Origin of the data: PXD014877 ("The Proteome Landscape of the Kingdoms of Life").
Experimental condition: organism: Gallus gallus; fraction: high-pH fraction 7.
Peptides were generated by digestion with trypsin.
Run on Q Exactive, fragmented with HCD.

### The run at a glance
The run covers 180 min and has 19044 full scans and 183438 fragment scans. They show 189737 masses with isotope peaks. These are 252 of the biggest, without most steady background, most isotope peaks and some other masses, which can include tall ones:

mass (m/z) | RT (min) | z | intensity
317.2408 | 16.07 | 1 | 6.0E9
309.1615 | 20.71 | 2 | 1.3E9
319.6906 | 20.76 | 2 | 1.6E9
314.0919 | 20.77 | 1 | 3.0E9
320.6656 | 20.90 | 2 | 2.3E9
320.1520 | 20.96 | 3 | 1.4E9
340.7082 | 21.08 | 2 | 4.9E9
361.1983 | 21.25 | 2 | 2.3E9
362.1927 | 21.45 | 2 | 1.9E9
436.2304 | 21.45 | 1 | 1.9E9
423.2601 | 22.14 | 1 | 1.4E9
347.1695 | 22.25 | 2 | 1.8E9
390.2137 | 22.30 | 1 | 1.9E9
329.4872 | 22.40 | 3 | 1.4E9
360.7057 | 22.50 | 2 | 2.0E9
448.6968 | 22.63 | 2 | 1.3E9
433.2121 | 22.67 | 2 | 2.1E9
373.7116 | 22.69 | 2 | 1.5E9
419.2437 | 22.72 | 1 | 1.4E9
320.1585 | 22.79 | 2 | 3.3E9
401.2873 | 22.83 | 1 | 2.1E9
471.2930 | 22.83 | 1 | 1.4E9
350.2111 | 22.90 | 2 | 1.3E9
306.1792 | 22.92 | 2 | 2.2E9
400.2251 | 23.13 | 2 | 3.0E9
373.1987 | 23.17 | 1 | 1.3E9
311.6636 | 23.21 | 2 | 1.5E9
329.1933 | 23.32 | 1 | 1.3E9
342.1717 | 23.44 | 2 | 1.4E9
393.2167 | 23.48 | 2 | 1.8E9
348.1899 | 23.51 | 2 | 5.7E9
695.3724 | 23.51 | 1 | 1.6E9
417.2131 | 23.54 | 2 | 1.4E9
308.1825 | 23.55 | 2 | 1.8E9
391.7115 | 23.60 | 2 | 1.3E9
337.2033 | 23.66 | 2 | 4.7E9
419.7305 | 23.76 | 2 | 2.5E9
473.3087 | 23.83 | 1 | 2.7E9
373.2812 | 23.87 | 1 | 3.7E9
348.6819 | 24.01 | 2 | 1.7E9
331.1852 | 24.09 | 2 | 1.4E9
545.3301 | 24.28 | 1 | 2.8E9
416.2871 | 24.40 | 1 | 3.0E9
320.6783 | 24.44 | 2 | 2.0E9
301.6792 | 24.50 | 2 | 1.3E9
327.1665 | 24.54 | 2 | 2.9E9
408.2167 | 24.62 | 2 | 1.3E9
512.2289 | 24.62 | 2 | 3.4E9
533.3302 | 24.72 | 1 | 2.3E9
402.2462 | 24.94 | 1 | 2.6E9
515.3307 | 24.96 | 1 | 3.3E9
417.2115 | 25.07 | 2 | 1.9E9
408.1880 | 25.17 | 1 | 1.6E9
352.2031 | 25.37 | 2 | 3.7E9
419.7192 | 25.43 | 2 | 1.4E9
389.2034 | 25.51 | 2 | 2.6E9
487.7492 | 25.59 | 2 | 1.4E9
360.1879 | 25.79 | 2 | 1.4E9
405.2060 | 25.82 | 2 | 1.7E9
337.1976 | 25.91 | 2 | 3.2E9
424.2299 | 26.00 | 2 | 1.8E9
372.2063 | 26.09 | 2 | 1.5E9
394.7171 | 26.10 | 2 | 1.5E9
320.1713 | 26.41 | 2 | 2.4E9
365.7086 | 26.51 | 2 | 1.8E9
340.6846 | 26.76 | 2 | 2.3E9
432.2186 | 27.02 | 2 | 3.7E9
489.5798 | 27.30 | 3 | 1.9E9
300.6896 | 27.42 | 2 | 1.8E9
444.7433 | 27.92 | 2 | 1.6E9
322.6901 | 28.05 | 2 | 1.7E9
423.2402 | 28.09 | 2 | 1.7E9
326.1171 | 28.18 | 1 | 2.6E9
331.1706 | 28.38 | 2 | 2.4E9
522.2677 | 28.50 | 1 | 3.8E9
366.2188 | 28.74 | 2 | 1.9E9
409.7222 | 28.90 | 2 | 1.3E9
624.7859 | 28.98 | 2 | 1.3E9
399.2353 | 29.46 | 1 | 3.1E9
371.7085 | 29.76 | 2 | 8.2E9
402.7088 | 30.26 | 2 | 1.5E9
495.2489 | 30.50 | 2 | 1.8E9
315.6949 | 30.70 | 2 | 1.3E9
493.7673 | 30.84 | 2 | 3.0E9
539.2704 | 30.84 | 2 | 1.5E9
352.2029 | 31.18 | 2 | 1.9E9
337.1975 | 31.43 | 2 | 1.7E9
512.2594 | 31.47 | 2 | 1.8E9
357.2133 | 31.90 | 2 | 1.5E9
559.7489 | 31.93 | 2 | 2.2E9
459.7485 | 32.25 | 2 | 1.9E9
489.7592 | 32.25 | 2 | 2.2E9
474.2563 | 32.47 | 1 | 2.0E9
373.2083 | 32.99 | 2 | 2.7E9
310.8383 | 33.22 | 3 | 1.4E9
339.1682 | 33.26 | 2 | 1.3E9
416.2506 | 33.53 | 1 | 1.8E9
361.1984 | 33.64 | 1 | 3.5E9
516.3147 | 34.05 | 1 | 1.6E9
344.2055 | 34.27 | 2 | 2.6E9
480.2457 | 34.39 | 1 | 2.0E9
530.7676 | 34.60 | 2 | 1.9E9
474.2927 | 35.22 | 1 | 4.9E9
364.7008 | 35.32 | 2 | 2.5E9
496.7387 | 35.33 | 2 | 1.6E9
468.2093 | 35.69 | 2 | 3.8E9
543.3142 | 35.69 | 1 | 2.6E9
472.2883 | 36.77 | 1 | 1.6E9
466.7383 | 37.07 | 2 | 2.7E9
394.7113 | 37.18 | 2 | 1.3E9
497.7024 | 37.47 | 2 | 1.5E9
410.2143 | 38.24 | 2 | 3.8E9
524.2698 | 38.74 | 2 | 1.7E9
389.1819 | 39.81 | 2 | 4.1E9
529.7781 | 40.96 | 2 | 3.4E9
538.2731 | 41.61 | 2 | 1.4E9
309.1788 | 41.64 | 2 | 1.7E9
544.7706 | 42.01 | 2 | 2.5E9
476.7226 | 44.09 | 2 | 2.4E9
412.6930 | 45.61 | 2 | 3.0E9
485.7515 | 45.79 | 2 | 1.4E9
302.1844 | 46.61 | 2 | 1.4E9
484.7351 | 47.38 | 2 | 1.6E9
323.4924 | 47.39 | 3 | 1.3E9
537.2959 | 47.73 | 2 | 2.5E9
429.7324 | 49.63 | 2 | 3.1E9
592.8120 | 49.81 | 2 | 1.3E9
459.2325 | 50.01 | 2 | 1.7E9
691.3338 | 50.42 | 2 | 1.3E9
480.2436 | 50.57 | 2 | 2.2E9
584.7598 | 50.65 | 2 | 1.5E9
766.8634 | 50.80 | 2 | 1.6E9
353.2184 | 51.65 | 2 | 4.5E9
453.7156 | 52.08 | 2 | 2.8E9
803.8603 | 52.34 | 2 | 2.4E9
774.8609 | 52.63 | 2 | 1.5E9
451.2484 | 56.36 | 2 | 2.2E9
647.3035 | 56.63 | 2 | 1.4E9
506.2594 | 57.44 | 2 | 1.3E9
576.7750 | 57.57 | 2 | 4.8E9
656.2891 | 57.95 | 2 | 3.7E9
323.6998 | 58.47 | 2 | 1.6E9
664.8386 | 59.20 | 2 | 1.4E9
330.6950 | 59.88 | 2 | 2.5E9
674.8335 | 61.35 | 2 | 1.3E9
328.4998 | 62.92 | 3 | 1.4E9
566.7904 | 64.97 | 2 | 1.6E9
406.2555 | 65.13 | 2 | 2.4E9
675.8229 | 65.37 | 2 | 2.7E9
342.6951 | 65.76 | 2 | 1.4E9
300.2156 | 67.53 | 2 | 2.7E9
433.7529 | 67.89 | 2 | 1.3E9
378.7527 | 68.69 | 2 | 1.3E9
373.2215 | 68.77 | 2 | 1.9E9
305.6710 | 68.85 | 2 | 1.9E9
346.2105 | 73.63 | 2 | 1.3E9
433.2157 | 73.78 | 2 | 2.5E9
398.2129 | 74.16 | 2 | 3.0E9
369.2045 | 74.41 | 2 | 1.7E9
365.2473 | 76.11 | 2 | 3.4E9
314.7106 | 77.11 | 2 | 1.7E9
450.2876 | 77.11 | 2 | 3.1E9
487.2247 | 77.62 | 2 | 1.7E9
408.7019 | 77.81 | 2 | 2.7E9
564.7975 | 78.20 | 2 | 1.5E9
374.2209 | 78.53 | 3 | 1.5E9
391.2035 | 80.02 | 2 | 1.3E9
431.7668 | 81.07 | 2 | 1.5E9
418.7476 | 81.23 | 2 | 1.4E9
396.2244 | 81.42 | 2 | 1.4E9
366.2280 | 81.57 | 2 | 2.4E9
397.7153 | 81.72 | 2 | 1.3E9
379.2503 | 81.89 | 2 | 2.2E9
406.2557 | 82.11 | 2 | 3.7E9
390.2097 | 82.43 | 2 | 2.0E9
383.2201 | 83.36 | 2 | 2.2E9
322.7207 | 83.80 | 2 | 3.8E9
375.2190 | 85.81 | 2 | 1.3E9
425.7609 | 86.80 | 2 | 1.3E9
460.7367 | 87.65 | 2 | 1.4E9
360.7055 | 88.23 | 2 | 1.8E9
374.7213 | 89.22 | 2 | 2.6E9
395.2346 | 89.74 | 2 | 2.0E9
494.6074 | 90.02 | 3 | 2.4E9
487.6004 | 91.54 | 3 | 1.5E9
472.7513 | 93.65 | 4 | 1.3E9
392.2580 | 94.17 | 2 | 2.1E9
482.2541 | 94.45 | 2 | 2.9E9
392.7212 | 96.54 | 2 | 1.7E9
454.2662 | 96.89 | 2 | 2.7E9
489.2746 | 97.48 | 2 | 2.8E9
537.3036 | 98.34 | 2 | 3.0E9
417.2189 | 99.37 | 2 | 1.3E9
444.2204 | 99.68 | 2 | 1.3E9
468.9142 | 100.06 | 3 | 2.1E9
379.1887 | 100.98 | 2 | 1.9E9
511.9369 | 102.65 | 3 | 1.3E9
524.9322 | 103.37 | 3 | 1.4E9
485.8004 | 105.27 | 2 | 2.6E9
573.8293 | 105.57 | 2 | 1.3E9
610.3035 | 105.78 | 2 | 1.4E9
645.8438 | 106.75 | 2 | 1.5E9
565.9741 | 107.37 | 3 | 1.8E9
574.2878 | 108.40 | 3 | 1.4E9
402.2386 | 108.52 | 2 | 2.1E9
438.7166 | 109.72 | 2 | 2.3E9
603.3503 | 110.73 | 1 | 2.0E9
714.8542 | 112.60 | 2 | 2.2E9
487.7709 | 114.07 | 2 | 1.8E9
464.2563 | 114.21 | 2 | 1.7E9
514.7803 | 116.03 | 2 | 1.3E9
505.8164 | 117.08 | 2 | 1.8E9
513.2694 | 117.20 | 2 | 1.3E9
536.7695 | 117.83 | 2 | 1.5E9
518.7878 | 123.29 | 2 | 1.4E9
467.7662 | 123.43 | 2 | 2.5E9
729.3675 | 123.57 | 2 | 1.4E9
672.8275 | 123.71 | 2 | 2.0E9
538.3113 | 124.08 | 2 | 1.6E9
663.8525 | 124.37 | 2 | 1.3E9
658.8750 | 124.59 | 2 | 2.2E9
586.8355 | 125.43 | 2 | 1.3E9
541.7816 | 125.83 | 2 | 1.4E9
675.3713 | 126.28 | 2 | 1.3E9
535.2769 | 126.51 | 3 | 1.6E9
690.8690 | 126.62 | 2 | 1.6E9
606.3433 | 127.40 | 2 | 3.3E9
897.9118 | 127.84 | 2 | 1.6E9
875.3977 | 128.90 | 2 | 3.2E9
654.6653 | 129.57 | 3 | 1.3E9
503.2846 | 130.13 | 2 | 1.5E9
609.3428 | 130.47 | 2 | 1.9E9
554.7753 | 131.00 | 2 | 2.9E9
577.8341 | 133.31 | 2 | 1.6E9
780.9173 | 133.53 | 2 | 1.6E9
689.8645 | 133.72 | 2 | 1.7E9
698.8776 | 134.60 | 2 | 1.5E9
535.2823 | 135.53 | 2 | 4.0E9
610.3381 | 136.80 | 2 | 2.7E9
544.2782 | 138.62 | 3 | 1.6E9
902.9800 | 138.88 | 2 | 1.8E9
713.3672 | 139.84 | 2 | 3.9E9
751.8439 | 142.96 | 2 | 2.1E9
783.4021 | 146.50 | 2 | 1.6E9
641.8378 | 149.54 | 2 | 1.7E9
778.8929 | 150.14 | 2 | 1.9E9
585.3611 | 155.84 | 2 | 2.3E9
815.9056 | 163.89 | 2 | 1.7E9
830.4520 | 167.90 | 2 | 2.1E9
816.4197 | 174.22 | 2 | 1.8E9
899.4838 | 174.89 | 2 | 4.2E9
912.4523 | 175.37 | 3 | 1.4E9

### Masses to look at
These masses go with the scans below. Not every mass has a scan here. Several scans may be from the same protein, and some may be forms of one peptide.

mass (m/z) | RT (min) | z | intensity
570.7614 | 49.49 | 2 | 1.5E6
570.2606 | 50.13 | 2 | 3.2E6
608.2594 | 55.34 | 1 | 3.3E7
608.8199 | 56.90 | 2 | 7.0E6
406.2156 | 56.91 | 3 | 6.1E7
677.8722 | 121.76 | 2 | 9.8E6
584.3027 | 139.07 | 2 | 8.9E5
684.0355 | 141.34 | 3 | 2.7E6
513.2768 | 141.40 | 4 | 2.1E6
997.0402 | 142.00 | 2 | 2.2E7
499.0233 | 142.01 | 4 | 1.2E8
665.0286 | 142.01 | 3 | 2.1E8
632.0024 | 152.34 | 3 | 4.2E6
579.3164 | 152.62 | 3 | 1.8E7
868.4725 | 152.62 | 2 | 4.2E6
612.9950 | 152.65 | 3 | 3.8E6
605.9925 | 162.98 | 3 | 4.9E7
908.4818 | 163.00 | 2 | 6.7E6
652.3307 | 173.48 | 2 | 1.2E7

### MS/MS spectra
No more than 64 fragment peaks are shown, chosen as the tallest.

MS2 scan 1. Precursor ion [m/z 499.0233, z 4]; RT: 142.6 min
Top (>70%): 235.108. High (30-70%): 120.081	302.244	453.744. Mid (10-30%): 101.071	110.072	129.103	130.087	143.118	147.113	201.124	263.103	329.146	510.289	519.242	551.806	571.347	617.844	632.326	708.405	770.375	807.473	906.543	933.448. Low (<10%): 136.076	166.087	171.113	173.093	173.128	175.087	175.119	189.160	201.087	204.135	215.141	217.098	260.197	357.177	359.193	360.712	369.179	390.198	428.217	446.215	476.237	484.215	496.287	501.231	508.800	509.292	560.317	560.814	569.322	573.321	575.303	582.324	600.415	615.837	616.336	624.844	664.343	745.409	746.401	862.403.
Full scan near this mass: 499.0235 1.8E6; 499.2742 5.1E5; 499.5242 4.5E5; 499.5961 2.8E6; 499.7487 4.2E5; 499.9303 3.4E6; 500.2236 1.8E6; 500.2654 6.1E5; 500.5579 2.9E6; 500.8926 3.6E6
Matches:
- RLEIAHADLTQLLENEK: 0.99
Fragment assignments: y1 147.113; y3 390.198; y4 519.242; y5 632.326; y6 745.409; y15(3+) 575.303; b6(2+) 360.712; b8(2+) 453.744; b9(2+) 510.289; b10(2+) 560.814; b11(2+) 624.844; b15(3+) 573.321; b16(3+) 616.336; y1-18 129.103; y1-17 130.087; y4-18 501.231; b10-18(2+) 551.806; b11-18(2+) 615.837; int LEN 357.177; imm Q 101.071; imm H 110.072

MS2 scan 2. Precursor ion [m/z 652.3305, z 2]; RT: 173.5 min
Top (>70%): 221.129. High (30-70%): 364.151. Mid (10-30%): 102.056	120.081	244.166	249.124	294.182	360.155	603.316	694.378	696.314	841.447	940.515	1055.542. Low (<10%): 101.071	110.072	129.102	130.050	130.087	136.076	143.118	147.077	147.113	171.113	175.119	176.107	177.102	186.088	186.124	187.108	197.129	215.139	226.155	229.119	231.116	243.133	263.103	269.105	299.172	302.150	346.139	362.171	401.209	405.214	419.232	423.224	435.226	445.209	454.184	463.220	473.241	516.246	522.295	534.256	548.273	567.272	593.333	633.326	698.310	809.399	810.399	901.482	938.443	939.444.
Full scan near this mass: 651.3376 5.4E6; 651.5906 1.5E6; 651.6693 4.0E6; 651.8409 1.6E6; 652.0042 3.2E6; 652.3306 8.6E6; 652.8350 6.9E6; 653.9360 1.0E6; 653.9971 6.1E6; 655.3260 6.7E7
Matches:
- TFDVFTAVEFK: 0.99
Fragment assignments: y1 147.113; y2 294.182; y3 423.224; y4 522.295; y5 593.333; y6 694.378; y7 841.447; y8 940.515; y9 1055.542; b2 249.124; b3 364.151; b4 463.220; y1-18 129.102; y1-17 130.087; y3-18 405.214; b2-18 231.116; b3-18 346.139; b4-18 445.209; a2 221.129; a4 435.226; int AV-28 143.118; int AV 171.113; int VE 229.119; int FD 263.103; int FDV 362.171; int VFTA 419.232; imm E 102.056; imm F 120.081
Another precursor seems to contribute: HMANLEIELGQLPFDPK, 3+, precursor 651.34. Ions: y2 244.166; b2 269.105; b4 454.184; b5 567.272; y5 603.316; b6 696.314; b7 809.399; y8 901.482; b8 938.443

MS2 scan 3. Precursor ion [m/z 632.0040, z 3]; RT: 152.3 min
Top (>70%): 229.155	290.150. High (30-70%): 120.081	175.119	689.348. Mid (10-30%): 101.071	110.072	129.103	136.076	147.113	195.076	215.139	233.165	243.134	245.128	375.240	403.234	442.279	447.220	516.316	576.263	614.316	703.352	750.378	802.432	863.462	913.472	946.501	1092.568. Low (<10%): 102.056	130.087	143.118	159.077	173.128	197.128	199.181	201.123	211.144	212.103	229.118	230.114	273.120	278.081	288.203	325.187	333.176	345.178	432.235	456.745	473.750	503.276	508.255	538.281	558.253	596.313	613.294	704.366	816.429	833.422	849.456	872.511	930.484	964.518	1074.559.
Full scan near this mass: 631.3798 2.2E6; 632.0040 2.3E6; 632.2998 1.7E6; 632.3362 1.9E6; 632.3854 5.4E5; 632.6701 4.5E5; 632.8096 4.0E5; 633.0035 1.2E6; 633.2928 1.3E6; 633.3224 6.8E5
Matches:
- LEIAHADLTQLLENE[+57.0215]K: 0.90
Fragment assignments: y1 147.113; y2 333.176; y3 447.220; y4 576.263; y5 689.348; y5(2+) 345.178; y6 802.432; y7 930.484; b2 243.134; b7 750.378; b8 863.462; b8(2+) 432.235; b9 964.518; b10 1092.568; y1-18 129.103; y1-17 130.087; y4-18 558.253; y7-17 913.472; y7-18(2+) 456.745; b9-18 946.501; b9-18(2+) 473.750; b10-18 1074.559; b10-17(2+) 538.281; a2 215.139; imm Q 101.071; imm E 102.056; imm H 110.072

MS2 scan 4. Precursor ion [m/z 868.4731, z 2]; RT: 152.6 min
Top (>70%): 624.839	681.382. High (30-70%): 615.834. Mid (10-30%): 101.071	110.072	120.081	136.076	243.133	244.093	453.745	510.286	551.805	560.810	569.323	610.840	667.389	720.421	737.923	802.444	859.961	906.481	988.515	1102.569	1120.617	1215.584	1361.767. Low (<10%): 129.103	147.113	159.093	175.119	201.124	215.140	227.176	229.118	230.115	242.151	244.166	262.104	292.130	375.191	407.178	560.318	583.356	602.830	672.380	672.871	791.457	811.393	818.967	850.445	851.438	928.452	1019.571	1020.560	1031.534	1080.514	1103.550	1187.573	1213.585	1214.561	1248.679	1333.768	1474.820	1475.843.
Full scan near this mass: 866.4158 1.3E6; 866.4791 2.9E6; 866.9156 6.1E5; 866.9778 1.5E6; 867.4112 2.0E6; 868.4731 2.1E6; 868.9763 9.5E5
Relative to scan 1, this peptide measures about 257.13 Da lighter. Recurring here: that scan's b8(2+), b9(2+), b10(2+) and b11(2+). Shifted by that mass: scan 1's y4 to 262.104 (y2 here), y5 to 375.191 (y3 here).
Matches:
- RLEIAHADLTQLLEN: 0.99
Fragment assignments: y2 262.104; y3 375.191; b5 583.356; b6 720.421; b7 791.457; b8 906.481; b8(2+) 453.745; b9 1019.571; b9(2+) 510.286; b10 1120.617; b10(2+) 560.810; b11 1248.679; b11(2+) 624.839; b12 1361.767; b12(2+) 681.382; b13 1474.820; b13(2+) 737.923; b14(2+) 802.444; y2-18 244.093; y8-17 928.452; b10-18(2+) 551.805; b11-18(2+) 615.834; b12-18(2+) 672.380; b12-17(2+) 672.871; a12 1333.768; precursor-17(2+) 859.961; int DL-28 201.124; int LT 215.140; int LL 227.176; int DL 229.118; int TQ 230.115; int QL 242.151; int LE 243.133; imm Q 101.071; imm H 110.072

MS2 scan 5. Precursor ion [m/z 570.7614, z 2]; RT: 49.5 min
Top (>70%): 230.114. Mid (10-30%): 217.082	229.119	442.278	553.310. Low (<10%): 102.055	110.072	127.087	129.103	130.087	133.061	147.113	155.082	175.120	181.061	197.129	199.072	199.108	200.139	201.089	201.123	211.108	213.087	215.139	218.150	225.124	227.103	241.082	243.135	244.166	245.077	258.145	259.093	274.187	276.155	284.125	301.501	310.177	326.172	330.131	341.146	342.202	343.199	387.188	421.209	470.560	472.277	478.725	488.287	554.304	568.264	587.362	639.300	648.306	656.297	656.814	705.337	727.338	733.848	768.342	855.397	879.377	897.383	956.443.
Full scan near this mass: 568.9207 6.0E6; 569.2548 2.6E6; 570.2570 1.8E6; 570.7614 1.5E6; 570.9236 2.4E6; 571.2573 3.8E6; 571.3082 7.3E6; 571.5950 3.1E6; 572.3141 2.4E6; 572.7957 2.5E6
Matches:
- ELEEAEEYK selected as M+1: 0.90
Fragment assignments: y1 147.113; y2 310.177; y4 568.264; y5 639.300; y6 768.342; y7 897.383; b2 243.135; y1-18 129.103; y1-17 130.087; y3-18 421.209; y7-18 879.377; b2-18 225.124; a1 102.055; a2 215.139

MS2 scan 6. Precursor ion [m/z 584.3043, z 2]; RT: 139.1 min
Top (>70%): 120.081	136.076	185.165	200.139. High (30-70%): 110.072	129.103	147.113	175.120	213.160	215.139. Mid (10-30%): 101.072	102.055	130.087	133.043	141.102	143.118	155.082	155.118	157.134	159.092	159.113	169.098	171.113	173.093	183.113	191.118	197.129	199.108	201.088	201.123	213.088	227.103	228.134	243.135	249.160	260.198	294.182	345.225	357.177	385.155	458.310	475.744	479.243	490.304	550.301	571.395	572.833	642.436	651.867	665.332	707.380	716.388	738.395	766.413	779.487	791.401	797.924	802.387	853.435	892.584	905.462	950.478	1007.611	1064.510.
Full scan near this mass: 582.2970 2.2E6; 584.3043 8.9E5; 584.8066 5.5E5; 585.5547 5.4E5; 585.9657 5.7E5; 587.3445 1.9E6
Matches: none found

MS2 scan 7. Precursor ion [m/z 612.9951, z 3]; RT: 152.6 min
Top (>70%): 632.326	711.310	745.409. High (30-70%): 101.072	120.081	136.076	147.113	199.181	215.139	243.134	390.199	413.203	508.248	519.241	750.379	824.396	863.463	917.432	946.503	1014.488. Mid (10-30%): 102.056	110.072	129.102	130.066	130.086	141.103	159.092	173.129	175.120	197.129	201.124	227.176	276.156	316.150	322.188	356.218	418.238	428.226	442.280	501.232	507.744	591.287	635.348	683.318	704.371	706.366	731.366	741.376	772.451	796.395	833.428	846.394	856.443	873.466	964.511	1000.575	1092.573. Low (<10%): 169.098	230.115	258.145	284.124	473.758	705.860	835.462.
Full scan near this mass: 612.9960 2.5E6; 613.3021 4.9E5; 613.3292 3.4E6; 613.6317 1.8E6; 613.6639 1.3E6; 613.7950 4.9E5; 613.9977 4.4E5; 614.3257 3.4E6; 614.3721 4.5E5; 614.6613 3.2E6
Against scan 3, the neutral mass is about 57.03 Da lighter. Shared peaks include that scan's b2, b7, b8, b9, b10 and y1. Shifted by that mass: scan 3's y2 to 276.156, y3 to 390.199, y4 to 519.241, y5 to 632.326, y6 to 745.409.
Matches:
- LEIAHADLTQLLENEK: 0.99
Fragment assignments: y1 147.113; y2 276.156; y3 390.199; y4 519.241; y5 632.326; y6 745.409; y7 873.466; y12(2+) 705.860; b2 243.134; b3 356.218; b6 635.348; b7 750.379; b8 863.463; b9 964.511; b10 1092.573; y1-18 129.102; y1-17 130.086; y2-18 258.145; y4-18 501.232; y7-17 856.443; b9-18 946.503; b9-18(2+) 473.758; a2 215.139; a8 835.462; int LL-28 199.181; int LL 227.176; int TQ 230.115; int IAH 322.188; imm Q 101.072; imm E 102.056; imm H 110.072; y12(2+) isotope 706.366

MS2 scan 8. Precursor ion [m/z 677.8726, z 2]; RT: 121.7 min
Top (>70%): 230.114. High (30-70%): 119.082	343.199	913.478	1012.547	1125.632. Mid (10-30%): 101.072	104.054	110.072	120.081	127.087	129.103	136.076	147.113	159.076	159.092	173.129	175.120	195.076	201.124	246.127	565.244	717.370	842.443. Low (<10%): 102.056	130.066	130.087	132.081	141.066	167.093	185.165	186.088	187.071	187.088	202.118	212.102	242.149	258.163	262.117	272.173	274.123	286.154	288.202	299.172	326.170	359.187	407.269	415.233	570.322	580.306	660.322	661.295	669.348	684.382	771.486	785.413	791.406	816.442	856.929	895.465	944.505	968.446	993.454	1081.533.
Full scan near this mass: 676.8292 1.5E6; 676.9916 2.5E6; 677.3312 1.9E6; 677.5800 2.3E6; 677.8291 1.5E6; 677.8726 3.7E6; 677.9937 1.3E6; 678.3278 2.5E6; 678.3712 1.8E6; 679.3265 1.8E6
Matches:
- TQLVAGTNYFIK: 0.99
Fragment assignments: y1 147.113; y3 407.269; y7 842.443; y8 913.478; y9 1012.547; y10 1125.632; b2 230.114; b3 343.199; b6 570.322; b8 785.413; y1-18 129.103; y1-17 130.087; y8-18 895.465; b2-18 212.102; b3-17 326.170; a2 202.118; int GT-18 141.066; int GT 159.076; int QL 242.149; imm Q 101.072; imm F 120.081; imm Y 136.076

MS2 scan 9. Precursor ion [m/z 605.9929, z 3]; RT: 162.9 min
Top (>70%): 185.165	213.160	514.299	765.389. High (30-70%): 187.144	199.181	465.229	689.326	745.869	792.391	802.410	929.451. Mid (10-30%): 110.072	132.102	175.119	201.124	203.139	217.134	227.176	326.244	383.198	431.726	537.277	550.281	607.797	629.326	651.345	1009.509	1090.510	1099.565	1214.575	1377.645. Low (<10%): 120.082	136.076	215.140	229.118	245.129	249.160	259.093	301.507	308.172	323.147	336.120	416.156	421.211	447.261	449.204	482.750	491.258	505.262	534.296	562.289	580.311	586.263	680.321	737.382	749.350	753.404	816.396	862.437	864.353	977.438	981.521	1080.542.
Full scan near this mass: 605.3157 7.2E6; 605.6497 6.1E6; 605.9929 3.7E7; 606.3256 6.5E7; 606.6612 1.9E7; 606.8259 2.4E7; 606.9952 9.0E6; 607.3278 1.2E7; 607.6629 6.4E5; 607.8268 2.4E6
Matches:
- VLLIYDGIHYDPLER: 0.99
Fragment assignments: y1 175.119; y4 514.299; y5 629.326; y6 792.391; y7 929.451; y7(2+) 465.229; y9(2+) 550.281; y10 1214.575; y10(2+) 607.797; y11 1377.645; y11(2+) 689.326; y12(2+) 745.869; y13(2+) 802.410; b2 213.160; b3 326.244; y11-18(2+) 680.321; a2 185.165; int LL-28 199.181; int LL 227.176; int GIH 308.172; int YDG 336.120; int HYD 416.156; int IYDG 449.204; imm H 110.072; imm Y 136.076
Another precursor seems to contribute: DITIHANPFAL, 2+, precursor 606.33. Ions: y1 132.102; y2 203.139; b2 229.118; y4 447.261; b5 580.311; b6 651.345; b7 765.389; b8 862.437; b9 1009.509; b10 1080.542

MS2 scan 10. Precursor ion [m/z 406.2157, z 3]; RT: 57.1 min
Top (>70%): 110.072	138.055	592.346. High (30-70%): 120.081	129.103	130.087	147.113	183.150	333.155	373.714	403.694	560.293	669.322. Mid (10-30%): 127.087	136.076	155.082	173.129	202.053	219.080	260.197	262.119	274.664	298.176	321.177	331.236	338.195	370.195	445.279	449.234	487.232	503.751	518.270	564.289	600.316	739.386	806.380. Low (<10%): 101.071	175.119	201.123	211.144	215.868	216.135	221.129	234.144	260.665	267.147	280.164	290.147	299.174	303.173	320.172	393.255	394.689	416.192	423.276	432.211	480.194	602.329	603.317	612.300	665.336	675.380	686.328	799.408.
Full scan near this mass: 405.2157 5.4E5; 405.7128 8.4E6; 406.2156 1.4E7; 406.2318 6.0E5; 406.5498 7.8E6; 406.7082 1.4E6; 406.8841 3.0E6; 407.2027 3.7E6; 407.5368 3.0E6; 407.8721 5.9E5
Matches:
- PLSLHGYQSSK: 0.99
Fragment assignments: y1 147.113; y2 234.144; y3 321.177; y4 449.234; y5 612.300; y6 669.322; y7 806.380; y7(2+) 403.694; y9(2+) 503.751; y10(2+) 560.293; b2 211.144; b3 298.176; b5(2+) 274.664; b6(2+) 303.173; y1-18 129.103; y1-17 130.087; y2-18 216.135; y4-17 432.211; y7-18(2+) 394.689; b3-18 280.164; b4-18 393.255; a2 183.150; int LS-28 173.129; int LS 201.123; imm Q 101.071; imm H 110.072; imm Y 136.076

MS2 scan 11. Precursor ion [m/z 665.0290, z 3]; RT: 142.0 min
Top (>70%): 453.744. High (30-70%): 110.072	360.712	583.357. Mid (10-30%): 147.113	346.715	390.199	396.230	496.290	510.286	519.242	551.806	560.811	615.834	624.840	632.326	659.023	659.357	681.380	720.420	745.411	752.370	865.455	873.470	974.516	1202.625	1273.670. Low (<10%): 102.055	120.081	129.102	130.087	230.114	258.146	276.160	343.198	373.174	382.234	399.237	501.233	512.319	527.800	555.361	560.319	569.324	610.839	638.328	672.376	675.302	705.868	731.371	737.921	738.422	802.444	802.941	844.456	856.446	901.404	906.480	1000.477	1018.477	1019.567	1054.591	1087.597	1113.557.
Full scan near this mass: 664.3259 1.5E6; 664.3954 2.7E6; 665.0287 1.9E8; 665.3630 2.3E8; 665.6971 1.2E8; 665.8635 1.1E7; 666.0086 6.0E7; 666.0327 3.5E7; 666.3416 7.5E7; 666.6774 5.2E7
Same neutral mass as scan 1, at another charge. The peaks in common include that scan's b9(2+), b10(2+), b11(2+), y1, y3, y4, y5 and y6.
Matches:
- RLEIAHADLTQLLENEK: 0.99
Fragment assignments: y1 147.113; y3 390.199; y4 519.242; y5 632.326; y6 745.411; y7 873.470; y8 974.516; y9 1087.597; y10 1202.625; y11 1273.670; y12(2+) 705.868; b3 399.237; b4 512.319; b5 583.357; b6 720.420; b6(2+) 360.712; b7(2+) 396.230; b8 906.480; b8(2+) 453.744; b9 1019.567; b9(2+) 510.286; b10(2+) 560.811; b11(2+) 624.840; b12(2+) 681.380; b13(2+) 737.921; b14(2+) 802.444; y1-18 129.102; y1-17 130.087; y2-18 258.146; y3-17 373.174; y4-18 501.233; y7-17 856.446; b10-18(2+) 551.806; b11-18(2+) 615.834; b12-18(2+) 672.376; a5 555.361; precursor-18(3+) 659.023; precursor-17(3+) 659.357; int TQ 230.114; int LTQ 343.198; imm E 102.055; imm H 110.072; b13(2+) isotope 738.422; b14(2+) isotope 802.941

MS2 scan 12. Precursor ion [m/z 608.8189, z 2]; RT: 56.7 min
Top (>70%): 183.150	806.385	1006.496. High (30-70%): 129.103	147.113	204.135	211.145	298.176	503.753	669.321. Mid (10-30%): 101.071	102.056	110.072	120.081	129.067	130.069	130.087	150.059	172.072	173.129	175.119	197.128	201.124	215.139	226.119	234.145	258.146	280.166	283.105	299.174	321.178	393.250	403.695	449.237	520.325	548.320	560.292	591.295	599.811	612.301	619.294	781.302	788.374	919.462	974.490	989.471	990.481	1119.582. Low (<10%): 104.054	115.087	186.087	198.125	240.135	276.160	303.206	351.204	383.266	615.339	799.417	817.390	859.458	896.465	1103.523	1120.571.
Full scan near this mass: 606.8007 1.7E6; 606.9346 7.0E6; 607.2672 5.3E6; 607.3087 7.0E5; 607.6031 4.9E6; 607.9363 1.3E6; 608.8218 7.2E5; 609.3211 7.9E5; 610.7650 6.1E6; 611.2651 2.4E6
Same neutral mass as scan 10, at another charge and at about the same time. Recurring here: that scan's y3, y4, y5, y6, y7, y7(2+), y9(2+) and y10(2+).
Matches:
- PLSLHGYQSSK: 0.99
Fragment assignments: y1 147.113; y2 234.145; y3 321.178; y4 449.237; y5 612.301; y6 669.321; y7 806.385; y7(2+) 403.695; y8 919.462; y9 1006.496; y9(2+) 503.753; y10 1119.582; y10(2+) 560.292; b2 211.145; b3 298.176; b5 548.320; b8 896.465; y1-18 129.103; y1-17 130.087; y7-18 788.374; y9-17 989.471; b3-18 280.166; b4-18 393.250; a2 183.150; a5 520.325; precursor-18(2+) 599.811; int LS-28 173.129; int LS 201.124; imm Q 101.071; imm H 110.072

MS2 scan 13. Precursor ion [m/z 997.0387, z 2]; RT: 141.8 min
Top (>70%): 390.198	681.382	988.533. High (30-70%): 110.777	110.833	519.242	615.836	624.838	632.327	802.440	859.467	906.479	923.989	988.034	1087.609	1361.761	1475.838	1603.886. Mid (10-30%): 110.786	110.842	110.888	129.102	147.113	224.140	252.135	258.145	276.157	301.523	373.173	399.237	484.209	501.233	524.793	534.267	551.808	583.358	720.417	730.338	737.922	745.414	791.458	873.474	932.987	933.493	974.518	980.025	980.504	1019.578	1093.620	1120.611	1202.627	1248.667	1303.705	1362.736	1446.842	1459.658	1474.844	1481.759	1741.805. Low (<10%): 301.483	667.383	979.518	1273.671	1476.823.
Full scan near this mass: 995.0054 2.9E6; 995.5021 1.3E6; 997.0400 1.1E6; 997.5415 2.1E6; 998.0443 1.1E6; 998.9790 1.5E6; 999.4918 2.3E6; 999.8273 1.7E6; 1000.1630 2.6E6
The same neutral mass as scan 1, in a different charge state. Shared peaks include that scan's b11(2+), y1, y3, y4, y5 and y6.
Matches:
- RLEIAHADLTQLLENEK: 0.99
Fragment assignments: y1 147.113; y2 276.157; y3 390.198; y4 519.242; y5 632.327; y6 745.414; y7 873.474; y8 974.518; y9 1087.609; y10 1202.627; y11 1273.671; y13 1481.759; b3 399.237; b5 583.358; b6 720.417; b7 791.458; b8 906.479; b9 1019.578; b10 1120.611; b11 1248.667; b11(2+) 624.838; b12 1361.761; b12(2+) 681.382; b13 1474.844; b13(2+) 737.922; b14 1603.886; b14(2+) 802.440; b15(2+) 859.467; b16(2+) 923.989; y1-18 129.102; y2-18 258.145; y3-17 373.173; y4-18 501.233; b10-18(2+) 551.808; b11-18(2+) 615.836; a13 1446.842; precursor-18(2+) 988.034; precursor-17(2+) 988.533; b13 isotope 1475.838

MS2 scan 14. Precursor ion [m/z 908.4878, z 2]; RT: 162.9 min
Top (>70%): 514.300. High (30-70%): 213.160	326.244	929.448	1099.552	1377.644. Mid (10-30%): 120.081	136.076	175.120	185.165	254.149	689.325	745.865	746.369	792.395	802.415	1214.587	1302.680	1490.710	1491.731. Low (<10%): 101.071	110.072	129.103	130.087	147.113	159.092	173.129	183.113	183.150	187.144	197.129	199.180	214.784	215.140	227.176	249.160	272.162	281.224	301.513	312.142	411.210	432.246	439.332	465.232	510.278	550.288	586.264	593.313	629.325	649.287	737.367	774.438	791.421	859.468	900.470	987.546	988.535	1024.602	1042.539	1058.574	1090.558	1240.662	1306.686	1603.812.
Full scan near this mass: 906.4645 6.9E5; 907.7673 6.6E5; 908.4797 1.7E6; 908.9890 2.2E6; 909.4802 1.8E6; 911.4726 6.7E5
The same neutral mass as scan 9, at another charge and at about the same time. The peaks in common include scan 9's y7, y7(2+), y9(2+), y10, y11, y11(2+), y12(2+) and y13(2+).
Matches:
- VLLIYDGIHYDPLER: 0.99
Fragment assignments: y1 175.120; y4 514.300; y5 629.325; y6 792.395; y7 929.448; y7(2+) 465.232; y8 1042.539; y9 1099.552; y9(2+) 550.288; y10 1214.587; y11 1377.644; y11(2+) 689.325; y12 1490.710; y12(2+) 745.865; y13 1603.812; y13(2+) 802.415; b2 213.160; b3 326.244; b4 439.332; b7 774.438; b9 1024.602; b11 1302.680; y12-17(2+) 737.367; a2 185.165; int LL-28 199.180; int LL 227.176; imm H 110.072; imm Y 136.076; y12(2+) isotope 746.369

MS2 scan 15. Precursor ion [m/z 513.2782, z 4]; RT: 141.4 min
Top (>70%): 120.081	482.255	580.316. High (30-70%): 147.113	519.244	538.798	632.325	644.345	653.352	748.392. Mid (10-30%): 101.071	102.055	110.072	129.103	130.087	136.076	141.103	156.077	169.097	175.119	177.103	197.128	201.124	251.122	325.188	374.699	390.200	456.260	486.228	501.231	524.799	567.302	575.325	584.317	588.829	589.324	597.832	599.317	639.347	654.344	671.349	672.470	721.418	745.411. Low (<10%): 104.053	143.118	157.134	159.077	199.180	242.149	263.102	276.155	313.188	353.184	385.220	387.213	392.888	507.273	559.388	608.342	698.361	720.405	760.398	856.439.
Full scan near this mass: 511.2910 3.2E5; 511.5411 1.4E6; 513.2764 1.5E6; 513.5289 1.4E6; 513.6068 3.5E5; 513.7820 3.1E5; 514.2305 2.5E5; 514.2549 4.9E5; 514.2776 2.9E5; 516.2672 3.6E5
Matches:
- [+57.0215]-RLEIAHADLTQLLENEK: 0.30
- RLE[+57.0215]IAHADLTQLLENEK: 0.30
- RLEIAH[+57.0215]ADLTQLLENEK: 0.05
Fragment assignments under the best match: y1 147.113; y2 276.155; y3 390.200; y4 519.244; y5 632.325; y6 745.411; b3 456.260; b8(2+) 482.255; b9(2+) 538.798; b10(2+) 589.324; b11(2+) 653.352; y1-18 129.103; y1-17 130.087; y4-18 501.231; y4-18(2+) 251.122; y7-17 856.439; b10-18(2+) 580.316; b11-18(2+) 644.345; int QL 242.149; imm Q 101.071; imm E 102.055; imm H 110.072

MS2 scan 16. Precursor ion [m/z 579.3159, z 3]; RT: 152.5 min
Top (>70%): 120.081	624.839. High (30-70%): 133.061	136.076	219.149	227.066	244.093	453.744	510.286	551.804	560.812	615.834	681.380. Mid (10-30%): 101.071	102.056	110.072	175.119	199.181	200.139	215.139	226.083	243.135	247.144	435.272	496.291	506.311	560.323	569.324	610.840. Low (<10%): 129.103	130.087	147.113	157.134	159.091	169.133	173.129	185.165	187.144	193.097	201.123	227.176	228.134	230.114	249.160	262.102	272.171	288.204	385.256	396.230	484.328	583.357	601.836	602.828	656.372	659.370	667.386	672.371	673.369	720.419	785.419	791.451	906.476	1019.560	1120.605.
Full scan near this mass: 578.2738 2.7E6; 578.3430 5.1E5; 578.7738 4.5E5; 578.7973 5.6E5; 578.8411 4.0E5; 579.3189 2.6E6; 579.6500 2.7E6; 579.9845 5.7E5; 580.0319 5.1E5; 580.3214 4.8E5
Same neutral mass as scan 4, at another charge and at about the same time. The peaks in common include that scan's b8(2+), b9, b9(2+), b10, b10(2+), b11(2+), b12(2+) and y2.
Matches:
- RLEIAHADLTQLLEN: 0.99
Fragment assignments: y1 133.061; y2 262.102; b5 583.357; b6 720.419; b7 791.451; b7(2+) 396.230; b8 906.476; b8(2+) 453.744; b9 1019.560; b9(2+) 510.286; b10 1120.605; b10(2+) 560.812; b11(2+) 624.839; b12(2+) 681.380; y2-18 244.093; b10-18(2+) 551.804; b11-18(2+) 615.834; b12-18(2+) 672.371; int LT-28 187.144; int LL-28 199.181; int LT 215.139; int LL 227.176; int TQ 230.114; int LE 243.135; imm Q 101.071; imm E 102.056; imm H 110.072

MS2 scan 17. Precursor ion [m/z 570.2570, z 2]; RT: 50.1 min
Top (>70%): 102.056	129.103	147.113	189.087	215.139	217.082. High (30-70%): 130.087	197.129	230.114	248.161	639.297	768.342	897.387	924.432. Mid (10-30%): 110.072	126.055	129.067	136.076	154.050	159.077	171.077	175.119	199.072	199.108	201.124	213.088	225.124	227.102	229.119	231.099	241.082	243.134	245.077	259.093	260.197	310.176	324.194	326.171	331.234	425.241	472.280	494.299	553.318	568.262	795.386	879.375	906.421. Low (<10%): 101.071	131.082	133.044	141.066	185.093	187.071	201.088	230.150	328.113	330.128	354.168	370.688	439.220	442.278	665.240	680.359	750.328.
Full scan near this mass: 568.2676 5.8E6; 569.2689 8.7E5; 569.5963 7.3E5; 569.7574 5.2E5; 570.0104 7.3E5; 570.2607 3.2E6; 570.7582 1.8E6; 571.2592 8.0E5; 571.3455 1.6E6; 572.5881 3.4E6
Matches:
- ELEEAEEYK: 0.99
Fragment assignments: y1 147.113; y2 310.176; y3 439.220; y4 568.262; y5 639.297; y6 768.342; y7 897.387; b2 243.134; y1-18 129.103; y1-17 130.087; y6-18 750.328; y7-18 879.375; b2-18 225.124; b3-18 354.168; a1 102.056; a2 215.139; int EEA 330.128; imm Y 136.076

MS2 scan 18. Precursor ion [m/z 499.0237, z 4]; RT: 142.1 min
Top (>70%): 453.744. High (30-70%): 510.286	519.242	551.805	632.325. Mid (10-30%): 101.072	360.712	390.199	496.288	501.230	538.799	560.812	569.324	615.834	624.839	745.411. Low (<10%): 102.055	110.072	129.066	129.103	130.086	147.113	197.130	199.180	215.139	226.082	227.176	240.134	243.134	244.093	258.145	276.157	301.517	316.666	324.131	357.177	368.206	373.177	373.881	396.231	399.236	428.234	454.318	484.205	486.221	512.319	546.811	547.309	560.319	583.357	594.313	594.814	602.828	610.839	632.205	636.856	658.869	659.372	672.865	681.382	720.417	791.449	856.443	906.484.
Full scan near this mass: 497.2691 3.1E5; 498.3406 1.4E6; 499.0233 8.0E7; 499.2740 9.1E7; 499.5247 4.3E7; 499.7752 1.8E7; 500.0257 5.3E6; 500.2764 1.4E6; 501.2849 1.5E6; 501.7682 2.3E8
The same neutral mass as scan 11, at another charge and at about the same time. Recurring here: scan 11's b10(2+), b11(2+), b12(2+), y1, y3, y4, y5 and y6.
Matches:
- RLEIAHADLTQLLENEK: 0.99
Fragment assignments: y1 147.113; y2 276.157; y3 390.199; y4 519.242; y5 632.325; y5(2+) 316.666; y6 745.411; b3 399.236; b4 512.319; b5 583.357; b6 720.417; b6(2+) 360.712; b7 791.449; b7(2+) 396.231; b8 906.484; b8(2+) 453.744; b9(2+) 510.286; b10(2+) 560.812; b11(2+) 624.839; b12(2+) 681.382; y1-18 129.103; y1-17 130.086; y2-18 258.145; y4-18 501.230; y7-17 856.443; y7-18(2+) 428.234; b10-18(2+) 551.805; b11-18(2+) 615.834; b12-17(2+) 672.865; int LT-18 197.130; int LL-28 199.180; int LT 215.139; int EN-18 226.082; int LL 227.176; int LE 243.134; int EN 244.093; int HAD 324.131; int LEN 357.177; int LENE 486.221; imm Q 101.072; imm E 102.055; imm H 110.072

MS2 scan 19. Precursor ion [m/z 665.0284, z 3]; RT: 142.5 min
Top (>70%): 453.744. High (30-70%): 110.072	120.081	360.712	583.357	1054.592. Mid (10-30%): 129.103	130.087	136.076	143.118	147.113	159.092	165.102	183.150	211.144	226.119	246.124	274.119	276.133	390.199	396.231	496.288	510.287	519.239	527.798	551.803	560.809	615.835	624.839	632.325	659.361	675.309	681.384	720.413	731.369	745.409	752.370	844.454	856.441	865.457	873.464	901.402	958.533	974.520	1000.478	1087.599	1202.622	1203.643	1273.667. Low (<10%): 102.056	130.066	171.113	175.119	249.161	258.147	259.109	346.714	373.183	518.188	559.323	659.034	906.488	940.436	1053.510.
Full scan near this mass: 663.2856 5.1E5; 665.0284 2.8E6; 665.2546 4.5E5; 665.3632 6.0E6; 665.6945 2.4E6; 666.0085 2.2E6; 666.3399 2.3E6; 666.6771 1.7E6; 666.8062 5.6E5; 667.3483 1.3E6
Same neutral mass as scan 13, at another charge. Recurring here: scan 13's y4, y5, y6, y7, y8, y9, y10 and y11.
Matches:
- RLEIAHADLTQLLENEK: 0.99
Fragment assignments: y1 147.113; y3 390.199; y4 519.239; y5 632.325; y6 745.409; y7 873.464; y8 974.520; y9 1087.599; y10 1202.622; y11 1273.667; b5 583.357; b6 720.413; b6(2+) 360.712; b7(2+) 396.231; b8 906.488; b8(2+) 453.744; b9(2+) 510.287; b10(2+) 560.809; b11(2+) 624.839; b12(2+) 681.384; y1-18 129.103; y1-17 130.087; y2-18 258.147; y2-17(2+) 130.066; y7-17 856.441; b10-18(2+) 551.803; b11-18(2+) 615.835; precursor-18(3+) 659.034; precursor-17(3+) 659.361; imm E 102.056; imm H 110.072

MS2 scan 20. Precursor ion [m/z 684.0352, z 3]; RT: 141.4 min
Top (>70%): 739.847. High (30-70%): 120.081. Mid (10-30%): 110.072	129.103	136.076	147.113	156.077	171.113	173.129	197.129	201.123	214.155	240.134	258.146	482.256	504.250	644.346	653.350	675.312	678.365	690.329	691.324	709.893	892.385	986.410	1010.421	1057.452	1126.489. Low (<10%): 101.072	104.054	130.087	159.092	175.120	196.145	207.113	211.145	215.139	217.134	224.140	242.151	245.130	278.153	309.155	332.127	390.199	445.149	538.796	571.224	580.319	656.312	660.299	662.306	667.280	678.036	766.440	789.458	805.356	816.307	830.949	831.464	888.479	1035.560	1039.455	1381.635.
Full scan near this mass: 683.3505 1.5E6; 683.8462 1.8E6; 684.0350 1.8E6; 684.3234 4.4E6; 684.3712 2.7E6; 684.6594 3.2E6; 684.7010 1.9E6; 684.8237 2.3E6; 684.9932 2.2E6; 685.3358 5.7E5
Matches:
- RLEIAH[+57.0215]ADLTQLLENEK: 0.25
- [+57.0215]-RLEIAHADLTQLLENEK: 0.05
Fragment assignments under the best match: y1 147.113; y3 390.199; b8(2+) 482.256; b9(2+) 538.796; b11(2+) 653.350; b12(2+) 709.893; b13(2+) 766.440; b14(2+) 830.949; y1-18 129.103; y1-17 130.087; y2-18 258.146; b10-18(2+) 580.319; b11-18(2+) 644.346; precursor-18(3+) 678.036; precursor-17(3+) 678.365; imm Q 101.072; imm H 110.072

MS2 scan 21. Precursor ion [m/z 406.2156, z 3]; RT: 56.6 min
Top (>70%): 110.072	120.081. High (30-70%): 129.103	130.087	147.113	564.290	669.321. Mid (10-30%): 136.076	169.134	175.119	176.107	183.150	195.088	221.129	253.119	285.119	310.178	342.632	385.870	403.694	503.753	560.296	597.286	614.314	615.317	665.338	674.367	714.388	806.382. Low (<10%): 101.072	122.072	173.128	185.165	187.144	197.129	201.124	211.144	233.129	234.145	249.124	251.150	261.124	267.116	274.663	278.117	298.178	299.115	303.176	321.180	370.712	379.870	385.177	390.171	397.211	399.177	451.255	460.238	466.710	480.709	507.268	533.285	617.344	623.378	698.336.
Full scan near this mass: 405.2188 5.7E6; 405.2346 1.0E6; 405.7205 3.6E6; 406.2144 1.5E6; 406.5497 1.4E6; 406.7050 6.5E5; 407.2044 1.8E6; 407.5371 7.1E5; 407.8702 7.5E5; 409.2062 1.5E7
Same precursor as scan 10 and at about the same time. Shared peaks include scan 10's y1, y2, y3, y6, y7, y7(2+), y9(2+) and y10(2+).
Matches:
- PLSLHGYQSSK: 0.99
Fragment assignments: y1 147.113; y2 234.145; y3 321.180; y6 669.321; y7 806.382; y7(2+) 403.694; y8(2+) 460.238; y9(2+) 503.753; y10(2+) 560.296; b2 211.144; b3 298.178; b5(2+) 274.663; b6(2+) 303.176; y1-18 129.103; y1-17 130.087; a2 183.150; imm Q 101.072; imm H 110.072; imm Y 136.076

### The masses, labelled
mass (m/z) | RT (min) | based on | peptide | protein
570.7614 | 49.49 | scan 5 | ELEEAEEYK selected as M+1 | TBCA
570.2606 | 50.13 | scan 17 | ELEEAEEYK | TBCA
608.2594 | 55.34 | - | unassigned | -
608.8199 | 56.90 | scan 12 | PLSLHGYQSSK | CSTB
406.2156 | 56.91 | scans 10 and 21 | PLSLHGYQSSK | CSTB
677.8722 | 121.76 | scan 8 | TQLVAGTNYFIK | CSTB
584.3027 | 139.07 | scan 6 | unassigned | -
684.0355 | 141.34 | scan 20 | RLEIAH[+57.0215]ADLTQLLENEK (only a guess) | TBCA, if the peptide is right
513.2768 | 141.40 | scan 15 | [+57.0215]-RLEIAHADLTQLLENEK (only a guess) | TBCA, if the peptide is right
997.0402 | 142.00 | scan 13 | RLEIAHADLTQLLENEK | TBCA
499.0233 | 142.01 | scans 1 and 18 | RLEIAHADLTQLLENEK | TBCA
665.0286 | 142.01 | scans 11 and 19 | RLEIAHADLTQLLENEK | TBCA
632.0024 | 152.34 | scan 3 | LEIAHADLTQLLENE[+57.0215]K | TBCA
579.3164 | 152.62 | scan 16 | RLEIAHADLTQLLEN | TBCA
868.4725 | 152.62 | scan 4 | RLEIAHADLTQLLEN | TBCA
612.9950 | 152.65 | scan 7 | LEIAHADLTQLLENEK | TBCA
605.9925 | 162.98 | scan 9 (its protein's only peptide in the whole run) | VLLIYDGIHYDPLER | YOD1 (rests on one peptide)
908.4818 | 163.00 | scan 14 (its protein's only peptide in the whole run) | VLLIYDGIHYDPLER | YOD1 (rests on one peptide)
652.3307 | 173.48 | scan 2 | TFDVFTAVEFK | CSTB

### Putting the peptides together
- Scans 1, 3, 4, 5, 7, 11, 13, 16, 17, 18 and 19: 4 peptides of Tubulin-specific chaperone A (TBCA, P80585). These scans cover residues 70-95 of its 108 residues. Scans 15 and 20 may belong here too.
- Scans 2, 8, 10, 12 and 21: 3 peptides of Cystatin B (CSTB, A0A8V0ZER2). These scans cover residues 69-91 and 114-124 of its 133 residues.